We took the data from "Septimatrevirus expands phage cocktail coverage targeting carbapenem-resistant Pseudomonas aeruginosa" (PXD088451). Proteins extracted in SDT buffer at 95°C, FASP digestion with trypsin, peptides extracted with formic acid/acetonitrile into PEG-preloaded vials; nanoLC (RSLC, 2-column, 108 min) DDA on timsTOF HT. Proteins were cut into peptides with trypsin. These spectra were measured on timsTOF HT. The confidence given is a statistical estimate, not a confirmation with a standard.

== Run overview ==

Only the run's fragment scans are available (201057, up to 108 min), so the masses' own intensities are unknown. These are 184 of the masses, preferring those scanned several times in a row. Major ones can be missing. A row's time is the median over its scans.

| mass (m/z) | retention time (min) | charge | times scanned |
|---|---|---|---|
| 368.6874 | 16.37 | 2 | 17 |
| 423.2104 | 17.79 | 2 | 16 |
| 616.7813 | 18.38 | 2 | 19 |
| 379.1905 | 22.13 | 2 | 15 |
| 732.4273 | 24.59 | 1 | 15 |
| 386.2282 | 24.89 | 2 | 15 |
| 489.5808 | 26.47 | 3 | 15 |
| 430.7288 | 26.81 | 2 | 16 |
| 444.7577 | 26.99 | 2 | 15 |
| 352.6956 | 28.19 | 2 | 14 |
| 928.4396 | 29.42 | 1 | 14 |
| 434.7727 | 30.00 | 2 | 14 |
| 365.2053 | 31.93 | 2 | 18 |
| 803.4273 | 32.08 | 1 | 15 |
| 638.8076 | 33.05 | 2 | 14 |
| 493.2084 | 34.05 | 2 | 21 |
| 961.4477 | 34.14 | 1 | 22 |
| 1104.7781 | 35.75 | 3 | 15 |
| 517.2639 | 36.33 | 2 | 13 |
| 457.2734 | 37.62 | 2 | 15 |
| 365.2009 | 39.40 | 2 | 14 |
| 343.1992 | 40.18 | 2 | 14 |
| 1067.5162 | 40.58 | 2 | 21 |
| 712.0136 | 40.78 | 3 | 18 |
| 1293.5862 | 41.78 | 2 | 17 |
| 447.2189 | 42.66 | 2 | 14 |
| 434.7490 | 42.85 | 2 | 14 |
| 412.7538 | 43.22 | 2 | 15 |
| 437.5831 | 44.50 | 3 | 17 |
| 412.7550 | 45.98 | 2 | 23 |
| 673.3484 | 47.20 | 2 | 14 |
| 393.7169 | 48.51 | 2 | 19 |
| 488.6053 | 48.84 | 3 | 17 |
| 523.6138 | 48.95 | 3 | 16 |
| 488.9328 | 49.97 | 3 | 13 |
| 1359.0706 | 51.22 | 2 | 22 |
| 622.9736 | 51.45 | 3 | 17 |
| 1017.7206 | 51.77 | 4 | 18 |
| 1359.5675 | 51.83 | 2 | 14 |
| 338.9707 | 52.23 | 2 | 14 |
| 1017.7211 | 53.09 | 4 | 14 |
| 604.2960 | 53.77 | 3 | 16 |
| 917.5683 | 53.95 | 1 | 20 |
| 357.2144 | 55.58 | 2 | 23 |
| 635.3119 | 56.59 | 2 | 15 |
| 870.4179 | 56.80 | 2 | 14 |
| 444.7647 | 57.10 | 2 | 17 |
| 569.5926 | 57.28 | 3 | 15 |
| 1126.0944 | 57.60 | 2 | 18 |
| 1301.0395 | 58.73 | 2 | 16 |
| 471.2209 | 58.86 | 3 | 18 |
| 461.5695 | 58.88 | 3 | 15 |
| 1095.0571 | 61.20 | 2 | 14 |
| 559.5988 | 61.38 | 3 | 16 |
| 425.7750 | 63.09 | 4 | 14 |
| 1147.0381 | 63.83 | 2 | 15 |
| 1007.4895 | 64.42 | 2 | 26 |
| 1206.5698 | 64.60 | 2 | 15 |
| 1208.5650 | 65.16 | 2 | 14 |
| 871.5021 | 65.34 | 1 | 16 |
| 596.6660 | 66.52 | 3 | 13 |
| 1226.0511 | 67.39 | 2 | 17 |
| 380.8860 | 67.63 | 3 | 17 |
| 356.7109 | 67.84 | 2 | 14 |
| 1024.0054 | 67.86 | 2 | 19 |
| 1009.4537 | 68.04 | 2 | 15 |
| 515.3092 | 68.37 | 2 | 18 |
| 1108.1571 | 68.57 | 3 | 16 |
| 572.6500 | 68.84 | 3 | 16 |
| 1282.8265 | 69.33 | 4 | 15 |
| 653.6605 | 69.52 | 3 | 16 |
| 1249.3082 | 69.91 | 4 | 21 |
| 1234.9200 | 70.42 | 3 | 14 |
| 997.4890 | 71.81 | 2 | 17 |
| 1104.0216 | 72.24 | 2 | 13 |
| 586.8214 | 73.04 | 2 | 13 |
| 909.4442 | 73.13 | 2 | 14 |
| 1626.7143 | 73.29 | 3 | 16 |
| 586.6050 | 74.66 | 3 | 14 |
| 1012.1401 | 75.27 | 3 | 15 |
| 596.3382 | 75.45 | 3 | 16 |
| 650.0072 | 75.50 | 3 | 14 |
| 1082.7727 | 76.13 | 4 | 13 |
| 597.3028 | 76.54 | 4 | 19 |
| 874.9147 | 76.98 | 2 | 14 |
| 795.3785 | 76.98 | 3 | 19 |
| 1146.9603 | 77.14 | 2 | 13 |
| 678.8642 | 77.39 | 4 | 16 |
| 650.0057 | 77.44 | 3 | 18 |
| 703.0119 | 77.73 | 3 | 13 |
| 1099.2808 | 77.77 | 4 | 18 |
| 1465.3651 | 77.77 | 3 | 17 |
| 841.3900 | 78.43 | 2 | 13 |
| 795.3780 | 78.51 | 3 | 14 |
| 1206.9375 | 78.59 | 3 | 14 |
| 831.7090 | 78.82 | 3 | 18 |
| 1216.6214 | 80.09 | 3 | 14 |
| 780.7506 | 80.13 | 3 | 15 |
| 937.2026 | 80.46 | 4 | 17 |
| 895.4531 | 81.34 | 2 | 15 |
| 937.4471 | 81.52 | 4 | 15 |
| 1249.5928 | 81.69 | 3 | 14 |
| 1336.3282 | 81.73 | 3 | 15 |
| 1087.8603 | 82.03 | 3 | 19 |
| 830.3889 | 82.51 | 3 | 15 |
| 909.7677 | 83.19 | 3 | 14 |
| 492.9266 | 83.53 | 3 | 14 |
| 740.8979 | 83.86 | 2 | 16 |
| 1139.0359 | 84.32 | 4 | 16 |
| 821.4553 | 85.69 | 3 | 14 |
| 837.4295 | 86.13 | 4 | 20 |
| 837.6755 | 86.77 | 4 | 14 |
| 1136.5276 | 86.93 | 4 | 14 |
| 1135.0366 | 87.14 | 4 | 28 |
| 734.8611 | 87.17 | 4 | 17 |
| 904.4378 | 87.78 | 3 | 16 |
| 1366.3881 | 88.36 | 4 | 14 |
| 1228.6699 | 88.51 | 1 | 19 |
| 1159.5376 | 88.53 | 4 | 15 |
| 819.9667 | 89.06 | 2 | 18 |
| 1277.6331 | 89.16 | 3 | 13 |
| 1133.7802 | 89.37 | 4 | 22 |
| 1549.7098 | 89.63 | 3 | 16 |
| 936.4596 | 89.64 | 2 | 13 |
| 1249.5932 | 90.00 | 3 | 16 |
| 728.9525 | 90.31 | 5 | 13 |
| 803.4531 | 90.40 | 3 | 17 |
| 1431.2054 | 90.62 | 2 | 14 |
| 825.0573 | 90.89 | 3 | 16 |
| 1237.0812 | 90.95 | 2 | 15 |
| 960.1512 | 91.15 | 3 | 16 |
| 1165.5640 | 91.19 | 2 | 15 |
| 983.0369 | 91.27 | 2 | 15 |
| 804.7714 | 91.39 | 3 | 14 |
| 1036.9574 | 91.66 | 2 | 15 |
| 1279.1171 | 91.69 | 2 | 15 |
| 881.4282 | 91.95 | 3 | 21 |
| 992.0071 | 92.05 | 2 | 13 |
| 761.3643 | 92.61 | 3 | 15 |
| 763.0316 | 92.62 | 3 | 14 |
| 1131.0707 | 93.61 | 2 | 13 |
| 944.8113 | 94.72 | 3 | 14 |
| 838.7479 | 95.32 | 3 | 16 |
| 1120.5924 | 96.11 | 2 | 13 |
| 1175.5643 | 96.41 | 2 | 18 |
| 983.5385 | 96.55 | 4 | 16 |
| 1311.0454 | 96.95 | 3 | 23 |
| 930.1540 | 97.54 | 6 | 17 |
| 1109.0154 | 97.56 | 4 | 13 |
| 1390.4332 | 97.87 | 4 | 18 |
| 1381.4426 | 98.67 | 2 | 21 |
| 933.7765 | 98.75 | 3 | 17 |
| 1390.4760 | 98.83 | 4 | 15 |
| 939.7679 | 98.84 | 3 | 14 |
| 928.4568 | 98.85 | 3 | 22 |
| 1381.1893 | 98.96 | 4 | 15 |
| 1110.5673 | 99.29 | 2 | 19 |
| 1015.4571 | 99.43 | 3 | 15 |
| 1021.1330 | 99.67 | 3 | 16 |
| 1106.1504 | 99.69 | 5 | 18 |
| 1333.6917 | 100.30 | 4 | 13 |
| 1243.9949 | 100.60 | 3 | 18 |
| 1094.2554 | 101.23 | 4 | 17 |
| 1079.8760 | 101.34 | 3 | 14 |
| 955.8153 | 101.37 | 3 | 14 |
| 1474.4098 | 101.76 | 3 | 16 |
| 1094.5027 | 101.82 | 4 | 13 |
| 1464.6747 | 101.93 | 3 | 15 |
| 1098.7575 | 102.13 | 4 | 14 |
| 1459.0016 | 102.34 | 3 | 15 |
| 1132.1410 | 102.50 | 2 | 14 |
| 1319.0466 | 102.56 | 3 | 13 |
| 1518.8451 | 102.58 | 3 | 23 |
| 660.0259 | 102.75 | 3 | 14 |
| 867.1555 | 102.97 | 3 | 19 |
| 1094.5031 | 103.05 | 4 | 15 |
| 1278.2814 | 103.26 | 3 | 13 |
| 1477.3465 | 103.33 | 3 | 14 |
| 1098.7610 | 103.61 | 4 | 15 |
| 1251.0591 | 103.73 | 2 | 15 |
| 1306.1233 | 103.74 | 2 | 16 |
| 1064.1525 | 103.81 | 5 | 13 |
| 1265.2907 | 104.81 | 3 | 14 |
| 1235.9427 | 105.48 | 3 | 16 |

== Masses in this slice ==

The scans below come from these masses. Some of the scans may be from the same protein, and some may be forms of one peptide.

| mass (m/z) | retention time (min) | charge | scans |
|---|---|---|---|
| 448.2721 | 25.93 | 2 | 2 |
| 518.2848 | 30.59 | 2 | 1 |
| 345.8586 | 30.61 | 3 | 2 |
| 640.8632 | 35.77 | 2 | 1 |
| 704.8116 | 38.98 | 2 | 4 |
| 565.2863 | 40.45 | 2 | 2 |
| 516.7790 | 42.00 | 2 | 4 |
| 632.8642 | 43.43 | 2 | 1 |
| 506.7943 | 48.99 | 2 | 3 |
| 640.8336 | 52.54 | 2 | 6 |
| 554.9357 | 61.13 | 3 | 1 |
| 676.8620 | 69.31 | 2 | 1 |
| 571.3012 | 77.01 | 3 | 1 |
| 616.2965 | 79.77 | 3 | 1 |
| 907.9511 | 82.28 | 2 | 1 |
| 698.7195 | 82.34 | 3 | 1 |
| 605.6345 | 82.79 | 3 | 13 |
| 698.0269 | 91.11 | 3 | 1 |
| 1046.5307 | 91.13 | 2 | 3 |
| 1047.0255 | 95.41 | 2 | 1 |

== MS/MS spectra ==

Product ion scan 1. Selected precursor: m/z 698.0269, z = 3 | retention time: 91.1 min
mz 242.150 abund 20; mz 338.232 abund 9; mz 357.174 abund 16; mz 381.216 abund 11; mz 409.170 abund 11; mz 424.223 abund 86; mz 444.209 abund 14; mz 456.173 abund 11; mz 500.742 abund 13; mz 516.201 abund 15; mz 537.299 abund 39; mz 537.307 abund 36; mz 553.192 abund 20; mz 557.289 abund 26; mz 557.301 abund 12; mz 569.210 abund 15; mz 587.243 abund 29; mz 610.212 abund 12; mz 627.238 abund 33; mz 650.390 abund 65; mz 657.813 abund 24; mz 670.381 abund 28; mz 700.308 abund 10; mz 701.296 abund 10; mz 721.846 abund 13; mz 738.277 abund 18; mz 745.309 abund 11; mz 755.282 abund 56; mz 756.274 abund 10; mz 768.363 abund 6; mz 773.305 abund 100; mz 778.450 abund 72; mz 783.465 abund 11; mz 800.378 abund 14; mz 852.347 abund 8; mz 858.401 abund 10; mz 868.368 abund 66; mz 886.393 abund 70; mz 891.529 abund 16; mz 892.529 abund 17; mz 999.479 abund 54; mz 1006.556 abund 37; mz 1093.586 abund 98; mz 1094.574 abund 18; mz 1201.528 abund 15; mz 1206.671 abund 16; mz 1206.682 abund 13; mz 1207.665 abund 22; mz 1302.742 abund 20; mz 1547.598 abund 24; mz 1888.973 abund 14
Assigned peaks:
ion	m/z
y3	424.223
y4	537.307
y5	650.390
y6	778.450
y7	891.529
y8	1006.556
y9	1093.586
y10	1206.671
b5	516.201
b6	587.243
b8	773.305
b9	886.393
b10	999.479
b12	1201.528
y6-NH3^2+	381.216
y11-NH3	1302.742
y17-H2O	1888.973
b7-NH3	627.238
b8-H2O	755.282
b8-NH3	756.274
b9-H2O	868.368
a8	745.309
a9	858.401
int LQ	242.150
int DLQ	357.174
int SDLQ	444.209
y7 M+1	892.529
y10 M+1	1207.665
Potential peptides:
1) NATDNAGELISDLQLIYNK (confidence 99%)

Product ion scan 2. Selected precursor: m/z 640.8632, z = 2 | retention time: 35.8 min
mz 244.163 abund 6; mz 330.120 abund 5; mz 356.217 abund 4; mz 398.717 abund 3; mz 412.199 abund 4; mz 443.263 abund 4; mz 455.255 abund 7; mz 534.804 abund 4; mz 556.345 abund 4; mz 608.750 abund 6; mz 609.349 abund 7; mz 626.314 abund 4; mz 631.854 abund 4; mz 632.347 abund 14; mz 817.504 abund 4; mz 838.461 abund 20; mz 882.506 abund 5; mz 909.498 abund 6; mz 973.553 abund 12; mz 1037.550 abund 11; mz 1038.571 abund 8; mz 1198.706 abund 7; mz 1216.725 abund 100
Assigned peaks:
ion	m/z
y2	244.163
y4	443.263
y5	556.345
b6	626.314
b8	838.461
b9	909.498
b9^2+	455.255
b10	1037.550
b10-CH4SO	973.553
parent-H2O^2+	631.854
parent-NH3^2+	632.347
Potential peptides:
1) GRPAPM(+15.99)VLAQPK (confidence 90%)

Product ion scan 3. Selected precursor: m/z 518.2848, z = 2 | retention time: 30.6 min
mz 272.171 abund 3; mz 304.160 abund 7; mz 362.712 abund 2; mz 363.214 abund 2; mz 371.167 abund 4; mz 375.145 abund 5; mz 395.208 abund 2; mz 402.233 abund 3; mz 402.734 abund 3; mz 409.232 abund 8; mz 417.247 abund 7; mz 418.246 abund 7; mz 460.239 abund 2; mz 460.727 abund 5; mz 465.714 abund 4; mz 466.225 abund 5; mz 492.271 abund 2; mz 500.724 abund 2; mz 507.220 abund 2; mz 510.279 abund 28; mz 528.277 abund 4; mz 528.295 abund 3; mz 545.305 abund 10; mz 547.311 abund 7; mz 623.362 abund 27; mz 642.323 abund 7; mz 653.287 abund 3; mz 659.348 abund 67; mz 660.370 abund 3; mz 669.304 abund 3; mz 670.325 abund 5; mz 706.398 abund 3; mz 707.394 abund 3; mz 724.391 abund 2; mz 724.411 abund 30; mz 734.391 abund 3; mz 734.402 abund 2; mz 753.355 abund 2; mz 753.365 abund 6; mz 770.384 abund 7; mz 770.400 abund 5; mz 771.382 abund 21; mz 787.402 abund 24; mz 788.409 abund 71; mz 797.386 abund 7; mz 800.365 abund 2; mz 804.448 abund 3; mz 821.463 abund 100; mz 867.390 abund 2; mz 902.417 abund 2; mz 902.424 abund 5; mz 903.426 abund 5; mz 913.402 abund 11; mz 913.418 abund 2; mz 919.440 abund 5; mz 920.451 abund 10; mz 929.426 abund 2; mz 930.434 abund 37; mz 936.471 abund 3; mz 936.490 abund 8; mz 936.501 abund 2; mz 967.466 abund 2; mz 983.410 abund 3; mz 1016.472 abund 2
Assigned peaks:
ion	m/z
y2	272.171
y3	409.232
y4	510.279
y5	623.362
y6	724.411
y6^2+	362.712
y7	821.463
y8	936.490
y4-H2O	492.271
y6-H2O	706.398
y7-H2O^2+	402.233
y8-NH3^2+	460.239
Potential peptides:
1) VDPTLTHPR (confidence 99%)
Another precursor seems to contribute: NMQNQLER, charge 2, m/z 516.75; its peaks: y2 304.160, y3 417.247, y4 545.305, y5 659.348, y6 787.402

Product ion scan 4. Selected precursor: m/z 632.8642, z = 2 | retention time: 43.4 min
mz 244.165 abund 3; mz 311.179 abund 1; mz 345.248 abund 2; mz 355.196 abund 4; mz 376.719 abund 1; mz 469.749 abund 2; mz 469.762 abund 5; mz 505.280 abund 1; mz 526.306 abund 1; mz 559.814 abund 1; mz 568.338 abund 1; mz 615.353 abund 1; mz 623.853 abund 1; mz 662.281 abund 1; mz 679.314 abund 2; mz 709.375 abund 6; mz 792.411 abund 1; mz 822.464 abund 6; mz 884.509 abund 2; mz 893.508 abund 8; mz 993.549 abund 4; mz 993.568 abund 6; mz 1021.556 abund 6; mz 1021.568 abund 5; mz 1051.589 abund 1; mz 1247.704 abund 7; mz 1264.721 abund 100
Relative to scan 2, this peptide measures about 16.00 Da lighter. Recurring here: scan 2's y2. Shifted by that mass: that scan's b8 to 822.464, b9 to 893.508, b10 to 1021.556.
Assigned peaks:
ion	m/z
y2	244.165
y10	1051.589
y10^2+	526.306
b3	311.179
b7	709.375
b7^2+	355.196
b8	822.464
b9	893.508
b10	1021.556
b11^2+	559.814
a10	993.568
parent-H2O^2+	623.853
parent	1264.721
Potential peptides:
1) GRPAPMVLAQPK (confidence 99%)

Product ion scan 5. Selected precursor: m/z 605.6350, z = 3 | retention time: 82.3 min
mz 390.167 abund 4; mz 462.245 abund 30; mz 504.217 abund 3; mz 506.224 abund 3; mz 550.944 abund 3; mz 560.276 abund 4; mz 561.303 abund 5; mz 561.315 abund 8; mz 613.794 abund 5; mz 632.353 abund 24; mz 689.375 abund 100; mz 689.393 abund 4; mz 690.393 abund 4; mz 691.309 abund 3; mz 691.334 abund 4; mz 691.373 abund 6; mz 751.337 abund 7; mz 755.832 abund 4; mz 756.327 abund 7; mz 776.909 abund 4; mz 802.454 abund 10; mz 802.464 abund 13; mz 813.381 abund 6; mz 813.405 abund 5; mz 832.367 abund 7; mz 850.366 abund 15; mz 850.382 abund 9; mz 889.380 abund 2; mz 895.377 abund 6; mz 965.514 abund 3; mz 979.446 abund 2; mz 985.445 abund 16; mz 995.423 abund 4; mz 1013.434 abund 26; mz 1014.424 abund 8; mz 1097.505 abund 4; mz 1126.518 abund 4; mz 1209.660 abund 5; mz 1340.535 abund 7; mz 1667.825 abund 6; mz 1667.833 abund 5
Assigned peaks:
ion	m/z
y3	462.245
y4	561.315
y5	632.353
y6	689.375
y7	802.454
y8	965.514
y13^2+	776.909
y14	1667.825
b4	506.224
b7	850.366
b8	1013.434
b9	1126.518
b7-H2O	832.367
b8-H2O	995.423
a8	985.445
Potential peptides:
1) FDDKWTGYLGAVWTR (confidence 99%)

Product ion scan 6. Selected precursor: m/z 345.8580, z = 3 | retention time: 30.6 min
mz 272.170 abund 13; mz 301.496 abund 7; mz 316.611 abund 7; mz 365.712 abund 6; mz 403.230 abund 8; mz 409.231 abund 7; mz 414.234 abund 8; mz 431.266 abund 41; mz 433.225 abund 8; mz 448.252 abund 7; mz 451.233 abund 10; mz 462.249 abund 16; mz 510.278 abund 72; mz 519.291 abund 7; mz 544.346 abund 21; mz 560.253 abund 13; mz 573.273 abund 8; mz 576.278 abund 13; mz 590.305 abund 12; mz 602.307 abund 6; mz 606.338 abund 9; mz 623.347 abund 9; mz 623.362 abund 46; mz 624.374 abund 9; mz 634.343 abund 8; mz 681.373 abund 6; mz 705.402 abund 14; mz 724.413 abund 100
The same neutral mass as scan 3, in a different charge state and at about the same time. Recurring here: scan 3's y2, y3, y4, y5 and y6.
Assigned peaks:
ion	m/z
y2	272.170
y3	409.231
y4	510.278
y5	623.362
y6	724.413
y5-NH3	606.338
Potential peptides:
1) VDPTLTHPR (confidence 99%)

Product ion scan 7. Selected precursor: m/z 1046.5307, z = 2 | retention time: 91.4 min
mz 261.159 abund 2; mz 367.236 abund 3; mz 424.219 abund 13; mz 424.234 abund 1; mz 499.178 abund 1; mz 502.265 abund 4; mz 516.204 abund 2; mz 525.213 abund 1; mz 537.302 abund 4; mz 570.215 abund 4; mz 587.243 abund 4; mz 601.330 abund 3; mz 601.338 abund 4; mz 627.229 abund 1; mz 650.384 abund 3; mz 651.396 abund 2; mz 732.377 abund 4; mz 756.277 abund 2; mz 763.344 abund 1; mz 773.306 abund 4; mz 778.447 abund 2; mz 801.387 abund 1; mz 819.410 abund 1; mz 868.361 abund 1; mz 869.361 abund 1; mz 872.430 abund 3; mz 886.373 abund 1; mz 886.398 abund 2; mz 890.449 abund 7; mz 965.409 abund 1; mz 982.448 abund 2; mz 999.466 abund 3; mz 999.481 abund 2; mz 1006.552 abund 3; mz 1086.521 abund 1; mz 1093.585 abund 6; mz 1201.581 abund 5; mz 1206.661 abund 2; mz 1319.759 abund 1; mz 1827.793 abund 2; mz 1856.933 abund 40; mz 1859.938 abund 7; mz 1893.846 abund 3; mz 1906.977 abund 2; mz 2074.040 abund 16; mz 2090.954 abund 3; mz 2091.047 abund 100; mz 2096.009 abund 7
Same neutral mass as scan 1, in a different charge state and at about the same time. Shared peaks include scan 1's b10, y3, y4, y5, y6, y8, y9 and y10.
Assigned peaks:
ion	m/z
y2	261.159
y3	424.219
y4	537.302
y5	650.384
y6	778.447
y8	1006.552
y9	1093.585
y10	1206.661
y11	1319.759
y17	1906.977
b5	516.204
b6	587.243
b8	773.306
b9	886.398
b10	999.481
b11	1086.521
b5-NH3	499.178
b6-NH3	570.215
b7-NH3	627.229
b8-NH3	756.277
b9-NH3	869.361
b10-NH3	982.448
Potential peptides:
1) NATDNAGELISDLQLIYNK (confidence 99%)

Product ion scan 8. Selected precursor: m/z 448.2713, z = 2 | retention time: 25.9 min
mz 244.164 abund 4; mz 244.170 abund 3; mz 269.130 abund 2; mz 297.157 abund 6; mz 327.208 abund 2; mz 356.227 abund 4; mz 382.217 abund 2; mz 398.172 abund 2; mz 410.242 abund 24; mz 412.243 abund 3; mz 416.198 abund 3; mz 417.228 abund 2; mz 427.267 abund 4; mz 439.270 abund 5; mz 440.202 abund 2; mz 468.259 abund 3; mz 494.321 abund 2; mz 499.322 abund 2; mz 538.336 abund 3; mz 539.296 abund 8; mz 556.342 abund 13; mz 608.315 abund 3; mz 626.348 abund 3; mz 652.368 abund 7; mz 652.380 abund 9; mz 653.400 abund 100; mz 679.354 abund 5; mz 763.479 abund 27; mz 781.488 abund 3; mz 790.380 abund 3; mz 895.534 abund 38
Assigned peaks:
ion	m/z
y2	244.164
y5	499.322
y6	556.342
y7	653.400
y7^2+	327.208
y8	781.488
b6	468.259
b7	539.296
b8	652.380
parent-H2O^2+	439.270
parent	895.534
int PGAA	297.157
int PGAAL	410.242
Potential peptides:
1) GGKPGAALPK (confidence 99%)

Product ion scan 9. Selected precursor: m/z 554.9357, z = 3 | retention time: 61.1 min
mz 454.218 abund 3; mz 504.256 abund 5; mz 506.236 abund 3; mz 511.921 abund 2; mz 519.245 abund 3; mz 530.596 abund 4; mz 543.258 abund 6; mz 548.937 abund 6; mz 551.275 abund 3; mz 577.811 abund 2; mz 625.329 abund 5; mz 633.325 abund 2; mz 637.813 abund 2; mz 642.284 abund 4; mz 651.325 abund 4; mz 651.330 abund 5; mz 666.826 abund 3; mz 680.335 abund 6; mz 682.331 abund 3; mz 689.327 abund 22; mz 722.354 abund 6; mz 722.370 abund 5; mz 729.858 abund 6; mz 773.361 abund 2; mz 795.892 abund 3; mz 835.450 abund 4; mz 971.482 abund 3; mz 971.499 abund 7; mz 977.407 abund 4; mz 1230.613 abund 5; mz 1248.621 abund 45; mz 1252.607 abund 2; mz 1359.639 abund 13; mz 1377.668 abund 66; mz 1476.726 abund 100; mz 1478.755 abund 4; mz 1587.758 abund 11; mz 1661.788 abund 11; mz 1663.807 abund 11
Assigned peaks:
ion	m/z
y4	504.256
y5	651.325
y6	722.354
y7	835.450
y9^2+	551.275
y10	1248.621
y11	1377.668
y11^2+	689.327
y12	1476.726
y10-H2O	1230.613
y11-H2O	1359.639
y11-H2O^2+	680.335
y12-H2O^2+	729.858
y13-H2O	1587.758
parent-H2O^3+	548.937
Potential peptides:
1) GEVEFEHIAFHYGK (confidence 99%)

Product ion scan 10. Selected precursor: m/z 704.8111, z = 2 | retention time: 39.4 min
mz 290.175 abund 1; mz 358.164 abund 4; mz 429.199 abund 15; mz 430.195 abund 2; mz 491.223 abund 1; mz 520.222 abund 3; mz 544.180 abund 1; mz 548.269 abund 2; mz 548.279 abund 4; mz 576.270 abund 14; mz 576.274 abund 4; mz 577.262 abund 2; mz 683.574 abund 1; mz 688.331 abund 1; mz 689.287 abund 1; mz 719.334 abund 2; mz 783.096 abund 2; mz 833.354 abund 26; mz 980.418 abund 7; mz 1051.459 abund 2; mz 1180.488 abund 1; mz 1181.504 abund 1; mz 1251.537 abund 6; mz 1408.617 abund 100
Assigned peaks: no assignments
Potential peptides: no reliable match

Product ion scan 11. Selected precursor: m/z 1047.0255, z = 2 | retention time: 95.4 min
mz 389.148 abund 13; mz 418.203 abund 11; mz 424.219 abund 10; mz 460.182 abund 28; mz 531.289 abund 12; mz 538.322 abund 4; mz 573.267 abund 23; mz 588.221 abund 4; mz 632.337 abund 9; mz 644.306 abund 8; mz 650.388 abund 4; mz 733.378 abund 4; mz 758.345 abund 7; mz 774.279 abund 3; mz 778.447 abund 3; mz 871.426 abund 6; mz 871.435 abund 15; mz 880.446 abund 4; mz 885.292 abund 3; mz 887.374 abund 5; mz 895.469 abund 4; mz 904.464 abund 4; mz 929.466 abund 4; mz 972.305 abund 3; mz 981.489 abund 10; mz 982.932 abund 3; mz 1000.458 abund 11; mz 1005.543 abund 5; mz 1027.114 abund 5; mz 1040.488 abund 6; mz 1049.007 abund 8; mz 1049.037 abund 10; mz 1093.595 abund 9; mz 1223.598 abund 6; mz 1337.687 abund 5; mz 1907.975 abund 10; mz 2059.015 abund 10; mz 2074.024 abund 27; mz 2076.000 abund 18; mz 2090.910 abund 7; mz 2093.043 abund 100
Against scan 1, this peptide measures about 0.98 Da heavier. Shared peaks include that scan's y3, y5, y6 and y9. Shifted by that mass: scan 1's b6 to 588.221, b9 to 887.374, b10 to 1000.458.
Assigned peaks:
ion	m/z
y3	424.219
y5	650.388
y6	778.447
y9	1093.595
y17	1907.975
b6	588.221
b9	887.374
b10	1000.458
y18-NH3^2+	981.489
parent	2093.043
Potential peptides:
1) NATDN(+0.98)AGELISDLQLIYNK (confidence 70%)
2) N(+0.98)ATDNAGELISDLQLIYNK (confidence 15%)

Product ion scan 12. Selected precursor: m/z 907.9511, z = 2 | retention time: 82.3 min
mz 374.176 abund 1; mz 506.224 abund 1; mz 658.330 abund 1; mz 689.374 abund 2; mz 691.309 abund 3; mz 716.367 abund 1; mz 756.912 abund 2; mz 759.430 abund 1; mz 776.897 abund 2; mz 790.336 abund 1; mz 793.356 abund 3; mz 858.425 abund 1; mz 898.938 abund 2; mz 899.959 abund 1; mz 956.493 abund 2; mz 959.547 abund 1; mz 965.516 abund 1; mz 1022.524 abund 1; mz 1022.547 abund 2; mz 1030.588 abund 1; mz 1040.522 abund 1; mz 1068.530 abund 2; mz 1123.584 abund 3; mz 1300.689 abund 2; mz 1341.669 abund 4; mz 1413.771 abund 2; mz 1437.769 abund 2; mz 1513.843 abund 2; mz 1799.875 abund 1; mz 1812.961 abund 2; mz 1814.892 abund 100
The same neutral mass as scan 5, in a different charge state and at about the same time. The peaks in common include scan 5's b4, y6, y8 and y13^2+.
Assigned peaks:
ion	m/z
y6	689.374
y8	965.516
y9	1022.547
y10	1123.584
y12	1437.769
y13^2+	776.897
b4	506.224
b6	793.356
parent-H2O^2+	898.938
parent	1814.892
Potential peptides:
1) FDDKWTGYLGAVWTR (confidence 90%)

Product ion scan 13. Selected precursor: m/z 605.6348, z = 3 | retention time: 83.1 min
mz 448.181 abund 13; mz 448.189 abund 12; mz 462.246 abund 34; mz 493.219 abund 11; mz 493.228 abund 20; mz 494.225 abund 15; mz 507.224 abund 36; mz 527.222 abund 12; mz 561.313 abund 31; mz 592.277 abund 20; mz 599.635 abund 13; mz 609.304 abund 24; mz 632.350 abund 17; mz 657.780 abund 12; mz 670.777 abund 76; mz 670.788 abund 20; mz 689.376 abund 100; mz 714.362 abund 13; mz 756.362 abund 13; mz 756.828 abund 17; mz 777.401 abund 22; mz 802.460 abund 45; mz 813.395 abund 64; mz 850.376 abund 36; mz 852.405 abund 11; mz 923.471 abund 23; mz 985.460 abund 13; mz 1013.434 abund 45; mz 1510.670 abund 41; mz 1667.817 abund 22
The same precursor as scan 5. Recurring here: scan 5's b7, b8, y3, y4, y5, y6, y7 and y14.
Assigned peaks:
ion	m/z
y3	462.246
y4	561.313
y5	632.350
y6	689.376
y7	802.460
y14	1667.817
b7	850.376
b8	1013.434
b8^2+	507.224
b10^2+	592.277
parent-H2O^3+	599.635
Potential peptides:
1) FDDKWTGYLGAVWTR (confidence 99%)

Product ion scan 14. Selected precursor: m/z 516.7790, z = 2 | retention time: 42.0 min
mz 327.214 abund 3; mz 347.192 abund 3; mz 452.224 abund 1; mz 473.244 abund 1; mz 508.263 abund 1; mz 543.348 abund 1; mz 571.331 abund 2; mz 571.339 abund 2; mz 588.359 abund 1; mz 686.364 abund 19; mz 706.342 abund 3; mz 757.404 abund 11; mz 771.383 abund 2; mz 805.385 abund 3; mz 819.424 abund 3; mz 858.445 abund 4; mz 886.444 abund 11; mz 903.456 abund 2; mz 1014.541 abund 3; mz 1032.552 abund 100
Assigned peaks:
ion	m/z
y3	347.192
y6	706.342
y7	819.424
b3	327.214
b5	571.331
b6	686.364
b7	757.404
b8	886.444
a8	858.445
parent-NH3^2+	508.263
parent	1032.552
Potential peptides:
1) GRLPFDAEK (confidence 99%)

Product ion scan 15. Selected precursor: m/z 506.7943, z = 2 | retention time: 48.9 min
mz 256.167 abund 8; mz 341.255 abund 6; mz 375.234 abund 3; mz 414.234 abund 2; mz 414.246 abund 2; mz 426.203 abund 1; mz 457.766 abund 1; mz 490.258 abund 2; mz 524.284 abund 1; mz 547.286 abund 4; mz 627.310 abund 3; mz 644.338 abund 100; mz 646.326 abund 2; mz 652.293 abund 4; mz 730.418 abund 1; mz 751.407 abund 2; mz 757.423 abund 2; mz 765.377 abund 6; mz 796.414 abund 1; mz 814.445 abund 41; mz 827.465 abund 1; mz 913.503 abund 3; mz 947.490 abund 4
Assigned peaks:
ion	m/z
y3	375.234
y4	490.258
y5	547.286
y6	644.338
y7	757.423
y8	814.445
y9	913.503
b3	256.167
y6-NH3	627.310
Potential peptides:
1) VVGLPGDTVR (confidence 99%)

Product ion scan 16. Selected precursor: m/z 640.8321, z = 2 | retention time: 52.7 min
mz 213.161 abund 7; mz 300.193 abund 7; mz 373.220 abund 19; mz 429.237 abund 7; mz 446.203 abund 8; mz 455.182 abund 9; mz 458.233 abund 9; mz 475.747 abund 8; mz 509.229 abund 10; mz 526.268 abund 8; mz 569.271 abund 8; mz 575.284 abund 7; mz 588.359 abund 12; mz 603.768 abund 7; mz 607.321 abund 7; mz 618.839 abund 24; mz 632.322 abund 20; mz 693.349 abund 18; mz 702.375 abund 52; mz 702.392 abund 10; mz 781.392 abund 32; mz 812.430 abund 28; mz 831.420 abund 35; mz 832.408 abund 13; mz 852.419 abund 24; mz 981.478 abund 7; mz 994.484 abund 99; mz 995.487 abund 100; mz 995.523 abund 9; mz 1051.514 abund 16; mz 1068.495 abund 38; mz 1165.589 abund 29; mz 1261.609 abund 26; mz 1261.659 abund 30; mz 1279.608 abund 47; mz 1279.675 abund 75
Assigned peaks:
ion	m/z
y5	607.321
y7	781.392
y8	852.419
y9	981.478
y10	1068.495
b2	213.161
b3	300.193
b4	429.237
y11-H2O^2+	575.284
parent-NH3^2+	632.322
Potential peptides:
1) IVSEASSGFDIR (confidence 90%)

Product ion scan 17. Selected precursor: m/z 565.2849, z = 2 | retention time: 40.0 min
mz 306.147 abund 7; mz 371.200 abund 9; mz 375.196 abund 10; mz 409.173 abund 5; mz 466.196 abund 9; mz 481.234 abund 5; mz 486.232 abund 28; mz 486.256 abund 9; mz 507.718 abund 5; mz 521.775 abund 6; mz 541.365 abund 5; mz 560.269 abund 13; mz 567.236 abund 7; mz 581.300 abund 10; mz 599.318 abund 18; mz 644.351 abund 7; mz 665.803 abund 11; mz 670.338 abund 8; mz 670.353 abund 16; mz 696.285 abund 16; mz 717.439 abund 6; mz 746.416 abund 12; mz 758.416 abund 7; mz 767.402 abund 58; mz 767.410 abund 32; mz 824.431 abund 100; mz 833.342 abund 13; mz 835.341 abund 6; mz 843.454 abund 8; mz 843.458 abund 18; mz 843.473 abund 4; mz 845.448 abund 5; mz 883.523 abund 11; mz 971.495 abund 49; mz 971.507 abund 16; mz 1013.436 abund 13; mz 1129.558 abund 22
Assigned peaks:
ion	m/z
y3	371.200
y4	486.232
y5	599.318
y6	670.353
y7	767.402
y8	824.431
y9	971.495
y9^2+	486.256
y10^2+	521.775
b3	306.147
b7	644.351
y5-H2O	581.300
y7-H2O^2+	375.196
Potential peptides:
1) SAFGPALDSHK (confidence 99%)

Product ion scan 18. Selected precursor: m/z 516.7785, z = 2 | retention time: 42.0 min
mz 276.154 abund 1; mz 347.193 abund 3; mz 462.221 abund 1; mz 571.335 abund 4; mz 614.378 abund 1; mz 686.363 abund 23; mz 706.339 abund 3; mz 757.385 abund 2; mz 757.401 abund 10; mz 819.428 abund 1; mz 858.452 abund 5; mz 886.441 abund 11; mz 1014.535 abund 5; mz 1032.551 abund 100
Same precursor as scan 14 and at about the same time. The peaks in common include that scan's b5, b6, b7, b8, y3, y6 and y7.
Assigned peaks:
ion	m/z
y2	276.154
y3	347.193
y4	462.221
y6	706.339
y7	819.428
b5	571.335
b6	686.363
b7	757.401
b8	886.441
a8	858.452
parent	1032.551
Potential peptides:
1) GRLPFDAEK (confidence 99%)

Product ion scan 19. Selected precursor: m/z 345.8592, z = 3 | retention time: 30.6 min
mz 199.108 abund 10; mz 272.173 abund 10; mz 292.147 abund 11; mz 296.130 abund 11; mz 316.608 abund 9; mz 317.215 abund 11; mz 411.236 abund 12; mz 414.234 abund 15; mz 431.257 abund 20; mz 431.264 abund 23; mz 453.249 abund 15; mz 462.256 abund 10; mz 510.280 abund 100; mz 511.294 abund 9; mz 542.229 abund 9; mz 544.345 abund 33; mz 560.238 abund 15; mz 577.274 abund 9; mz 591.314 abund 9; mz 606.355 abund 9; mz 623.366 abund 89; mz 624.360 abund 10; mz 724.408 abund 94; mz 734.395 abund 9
The same neutral mass as scan 3, at another charge and at about the same time. Shared peaks include scan 3's y2, y4, y5 and y6.
Assigned peaks:
ion	m/z
y2	272.173
y4	510.280
y5	623.366
y6	724.408
y7^2+	411.236
int PT	199.108
int TLTH	453.249
Potential peptides:
1) VDPTLTHPR (confidence 99%)

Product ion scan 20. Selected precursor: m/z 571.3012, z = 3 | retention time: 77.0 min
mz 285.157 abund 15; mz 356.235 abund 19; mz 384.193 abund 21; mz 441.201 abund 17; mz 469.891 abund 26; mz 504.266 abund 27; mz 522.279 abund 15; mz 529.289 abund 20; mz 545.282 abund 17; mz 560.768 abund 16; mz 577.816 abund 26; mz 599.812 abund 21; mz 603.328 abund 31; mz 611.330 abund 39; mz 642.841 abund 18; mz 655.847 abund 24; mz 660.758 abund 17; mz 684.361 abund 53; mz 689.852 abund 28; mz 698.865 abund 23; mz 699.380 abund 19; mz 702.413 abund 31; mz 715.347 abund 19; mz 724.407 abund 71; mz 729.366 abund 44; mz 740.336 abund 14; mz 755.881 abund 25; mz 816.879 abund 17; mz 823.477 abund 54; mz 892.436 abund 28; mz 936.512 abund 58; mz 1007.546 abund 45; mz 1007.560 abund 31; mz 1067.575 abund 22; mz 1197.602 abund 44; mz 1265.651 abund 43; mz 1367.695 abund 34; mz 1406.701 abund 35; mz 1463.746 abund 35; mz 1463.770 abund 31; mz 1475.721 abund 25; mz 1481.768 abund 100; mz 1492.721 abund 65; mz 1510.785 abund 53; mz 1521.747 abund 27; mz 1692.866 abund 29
Assigned peaks:
ion	m/z
y5	611.330
y6	724.407
y7	823.477
y10	1197.602
y11^2+	655.847
y12	1367.695
y12^2+	684.361
y13	1481.768
y13-H2O	1463.746
b8-NH3	740.336
int AVN	285.157
Potential peptides:
1) GAVNGLMNEVLEGHIR selected as M+3 (confidence 65%)
2) GAVN(+0.98)GLMNEVLEGHIR selected as M+2 (confidence 25%)

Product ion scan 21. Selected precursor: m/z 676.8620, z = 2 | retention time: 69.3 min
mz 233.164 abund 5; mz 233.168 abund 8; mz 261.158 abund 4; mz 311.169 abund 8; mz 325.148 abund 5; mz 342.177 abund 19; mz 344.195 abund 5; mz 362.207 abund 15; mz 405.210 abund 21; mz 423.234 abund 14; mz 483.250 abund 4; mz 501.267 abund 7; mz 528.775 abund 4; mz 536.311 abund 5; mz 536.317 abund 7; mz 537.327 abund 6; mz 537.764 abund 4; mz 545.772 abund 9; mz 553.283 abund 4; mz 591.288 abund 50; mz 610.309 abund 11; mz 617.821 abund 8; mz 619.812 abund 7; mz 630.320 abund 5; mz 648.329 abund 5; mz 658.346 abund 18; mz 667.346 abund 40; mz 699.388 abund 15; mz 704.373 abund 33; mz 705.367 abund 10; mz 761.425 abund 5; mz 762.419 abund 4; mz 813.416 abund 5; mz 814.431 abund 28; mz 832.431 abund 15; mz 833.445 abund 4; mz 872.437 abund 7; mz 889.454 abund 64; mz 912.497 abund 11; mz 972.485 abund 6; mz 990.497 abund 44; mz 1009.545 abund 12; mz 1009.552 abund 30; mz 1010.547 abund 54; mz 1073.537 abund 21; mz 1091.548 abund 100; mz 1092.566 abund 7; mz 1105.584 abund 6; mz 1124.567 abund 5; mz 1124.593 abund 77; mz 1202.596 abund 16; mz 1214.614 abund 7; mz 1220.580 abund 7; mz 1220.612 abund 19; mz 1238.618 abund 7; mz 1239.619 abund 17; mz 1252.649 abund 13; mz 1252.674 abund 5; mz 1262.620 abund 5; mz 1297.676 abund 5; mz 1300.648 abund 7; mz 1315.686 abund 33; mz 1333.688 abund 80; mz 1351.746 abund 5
Assigned peaks:
ion	m/z
y3	405.210
y4	591.288
y5	704.373
y6	832.431
y7	889.454
y8	990.497
y9	1091.548
y10	1238.618
y10^2+	619.812
b2	261.158
b3	362.207
b6	648.329
b7	761.425
y8-H2O	972.485
y9-H2O	1073.537
y9-NH3^2+	537.764
y10-H2O	1220.612
b3-H2O	344.195
b6-H2O	630.320
a2	233.164
parent-H2O^2+	667.346
y10 M+1	1239.619
Potential peptides:
1) LFTTGQLWTER selected as M+1 (confidence 99%)

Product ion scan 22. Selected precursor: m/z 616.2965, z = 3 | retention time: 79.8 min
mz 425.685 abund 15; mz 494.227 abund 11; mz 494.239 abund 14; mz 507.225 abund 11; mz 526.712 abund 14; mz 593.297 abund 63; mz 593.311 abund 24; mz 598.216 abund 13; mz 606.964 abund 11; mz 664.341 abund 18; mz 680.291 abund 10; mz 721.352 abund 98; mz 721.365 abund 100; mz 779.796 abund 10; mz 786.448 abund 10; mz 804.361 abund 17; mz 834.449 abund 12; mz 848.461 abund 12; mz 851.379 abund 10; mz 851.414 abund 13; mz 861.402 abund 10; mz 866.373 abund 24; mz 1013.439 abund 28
Assigned peaks:
ion	m/z
y3	494.239
y4	593.311
y5	664.341
y6	721.365
y7	834.449
b7^2+	425.685
b8	1013.439
b8^2+	507.225
Potential peptides:
1) FDDKWTGYLGAVW(+31.99)TR (confidence 40%)

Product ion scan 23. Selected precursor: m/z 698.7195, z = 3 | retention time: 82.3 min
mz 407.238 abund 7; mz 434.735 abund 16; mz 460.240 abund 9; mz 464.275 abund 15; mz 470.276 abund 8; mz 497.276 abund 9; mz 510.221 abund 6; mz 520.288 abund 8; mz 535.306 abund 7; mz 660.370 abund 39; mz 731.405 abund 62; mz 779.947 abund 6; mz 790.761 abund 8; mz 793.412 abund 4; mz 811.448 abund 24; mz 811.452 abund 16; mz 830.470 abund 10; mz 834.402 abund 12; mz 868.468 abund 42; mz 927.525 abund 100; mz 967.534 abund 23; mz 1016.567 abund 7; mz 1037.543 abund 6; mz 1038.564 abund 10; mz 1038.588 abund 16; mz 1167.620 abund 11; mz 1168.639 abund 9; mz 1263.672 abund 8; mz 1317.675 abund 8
Assigned peaks:
ion	m/z
y6	660.370
y7	731.405
y8	830.470
y9	927.525
y9^2+	464.275
b4	407.238
b5	535.306
b7	811.448
b8	868.468
b8^2+	434.735
b9	967.534
b10	1038.564
b11	1167.620
Potential peptides:
1) VHLGQYLGVAEPVASLVDAR (confidence 99%)

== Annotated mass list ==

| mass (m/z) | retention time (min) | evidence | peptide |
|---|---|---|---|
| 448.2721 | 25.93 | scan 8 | GGKPGAALPK |
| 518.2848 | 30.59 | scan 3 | VDPTLTHPR |
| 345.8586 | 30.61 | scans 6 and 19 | VDPTLTHPR |
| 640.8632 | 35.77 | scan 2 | GRPAPM(+15.99)VLAQPK |
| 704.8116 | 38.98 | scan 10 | not assigned |
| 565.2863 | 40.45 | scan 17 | SAFGPALDSHK |
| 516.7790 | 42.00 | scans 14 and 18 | GRLPFDAEK |
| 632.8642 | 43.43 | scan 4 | GRPAPMVLAQPK |
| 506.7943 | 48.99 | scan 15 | VVGLPGDTVR |
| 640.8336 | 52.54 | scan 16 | IVSEASSGFDIR |
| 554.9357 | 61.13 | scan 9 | GEVEFEHIAFHYGK |
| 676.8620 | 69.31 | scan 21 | LFTTGQLWTER selected as M+1 |
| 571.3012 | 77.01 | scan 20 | GAVNGLMNEVLEGHIR selected as M+3 (uncertain) |
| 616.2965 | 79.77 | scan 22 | FDDKWTGYLGAVW(+31.99)TR (only a guess) |
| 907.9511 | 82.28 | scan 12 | FDDKWTGYLGAVWTR |
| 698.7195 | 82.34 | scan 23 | VHLGQYLGVAEPVASLVDAR |
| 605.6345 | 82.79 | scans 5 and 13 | FDDKWTGYLGAVWTR |
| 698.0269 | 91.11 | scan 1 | NATDNAGELISDLQLIYNK |
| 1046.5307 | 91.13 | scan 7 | NATDNAGELISDLQLIYNK |
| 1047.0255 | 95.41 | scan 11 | NATDN(+0.98)AGELISDLQLIYNK (site uncertain) |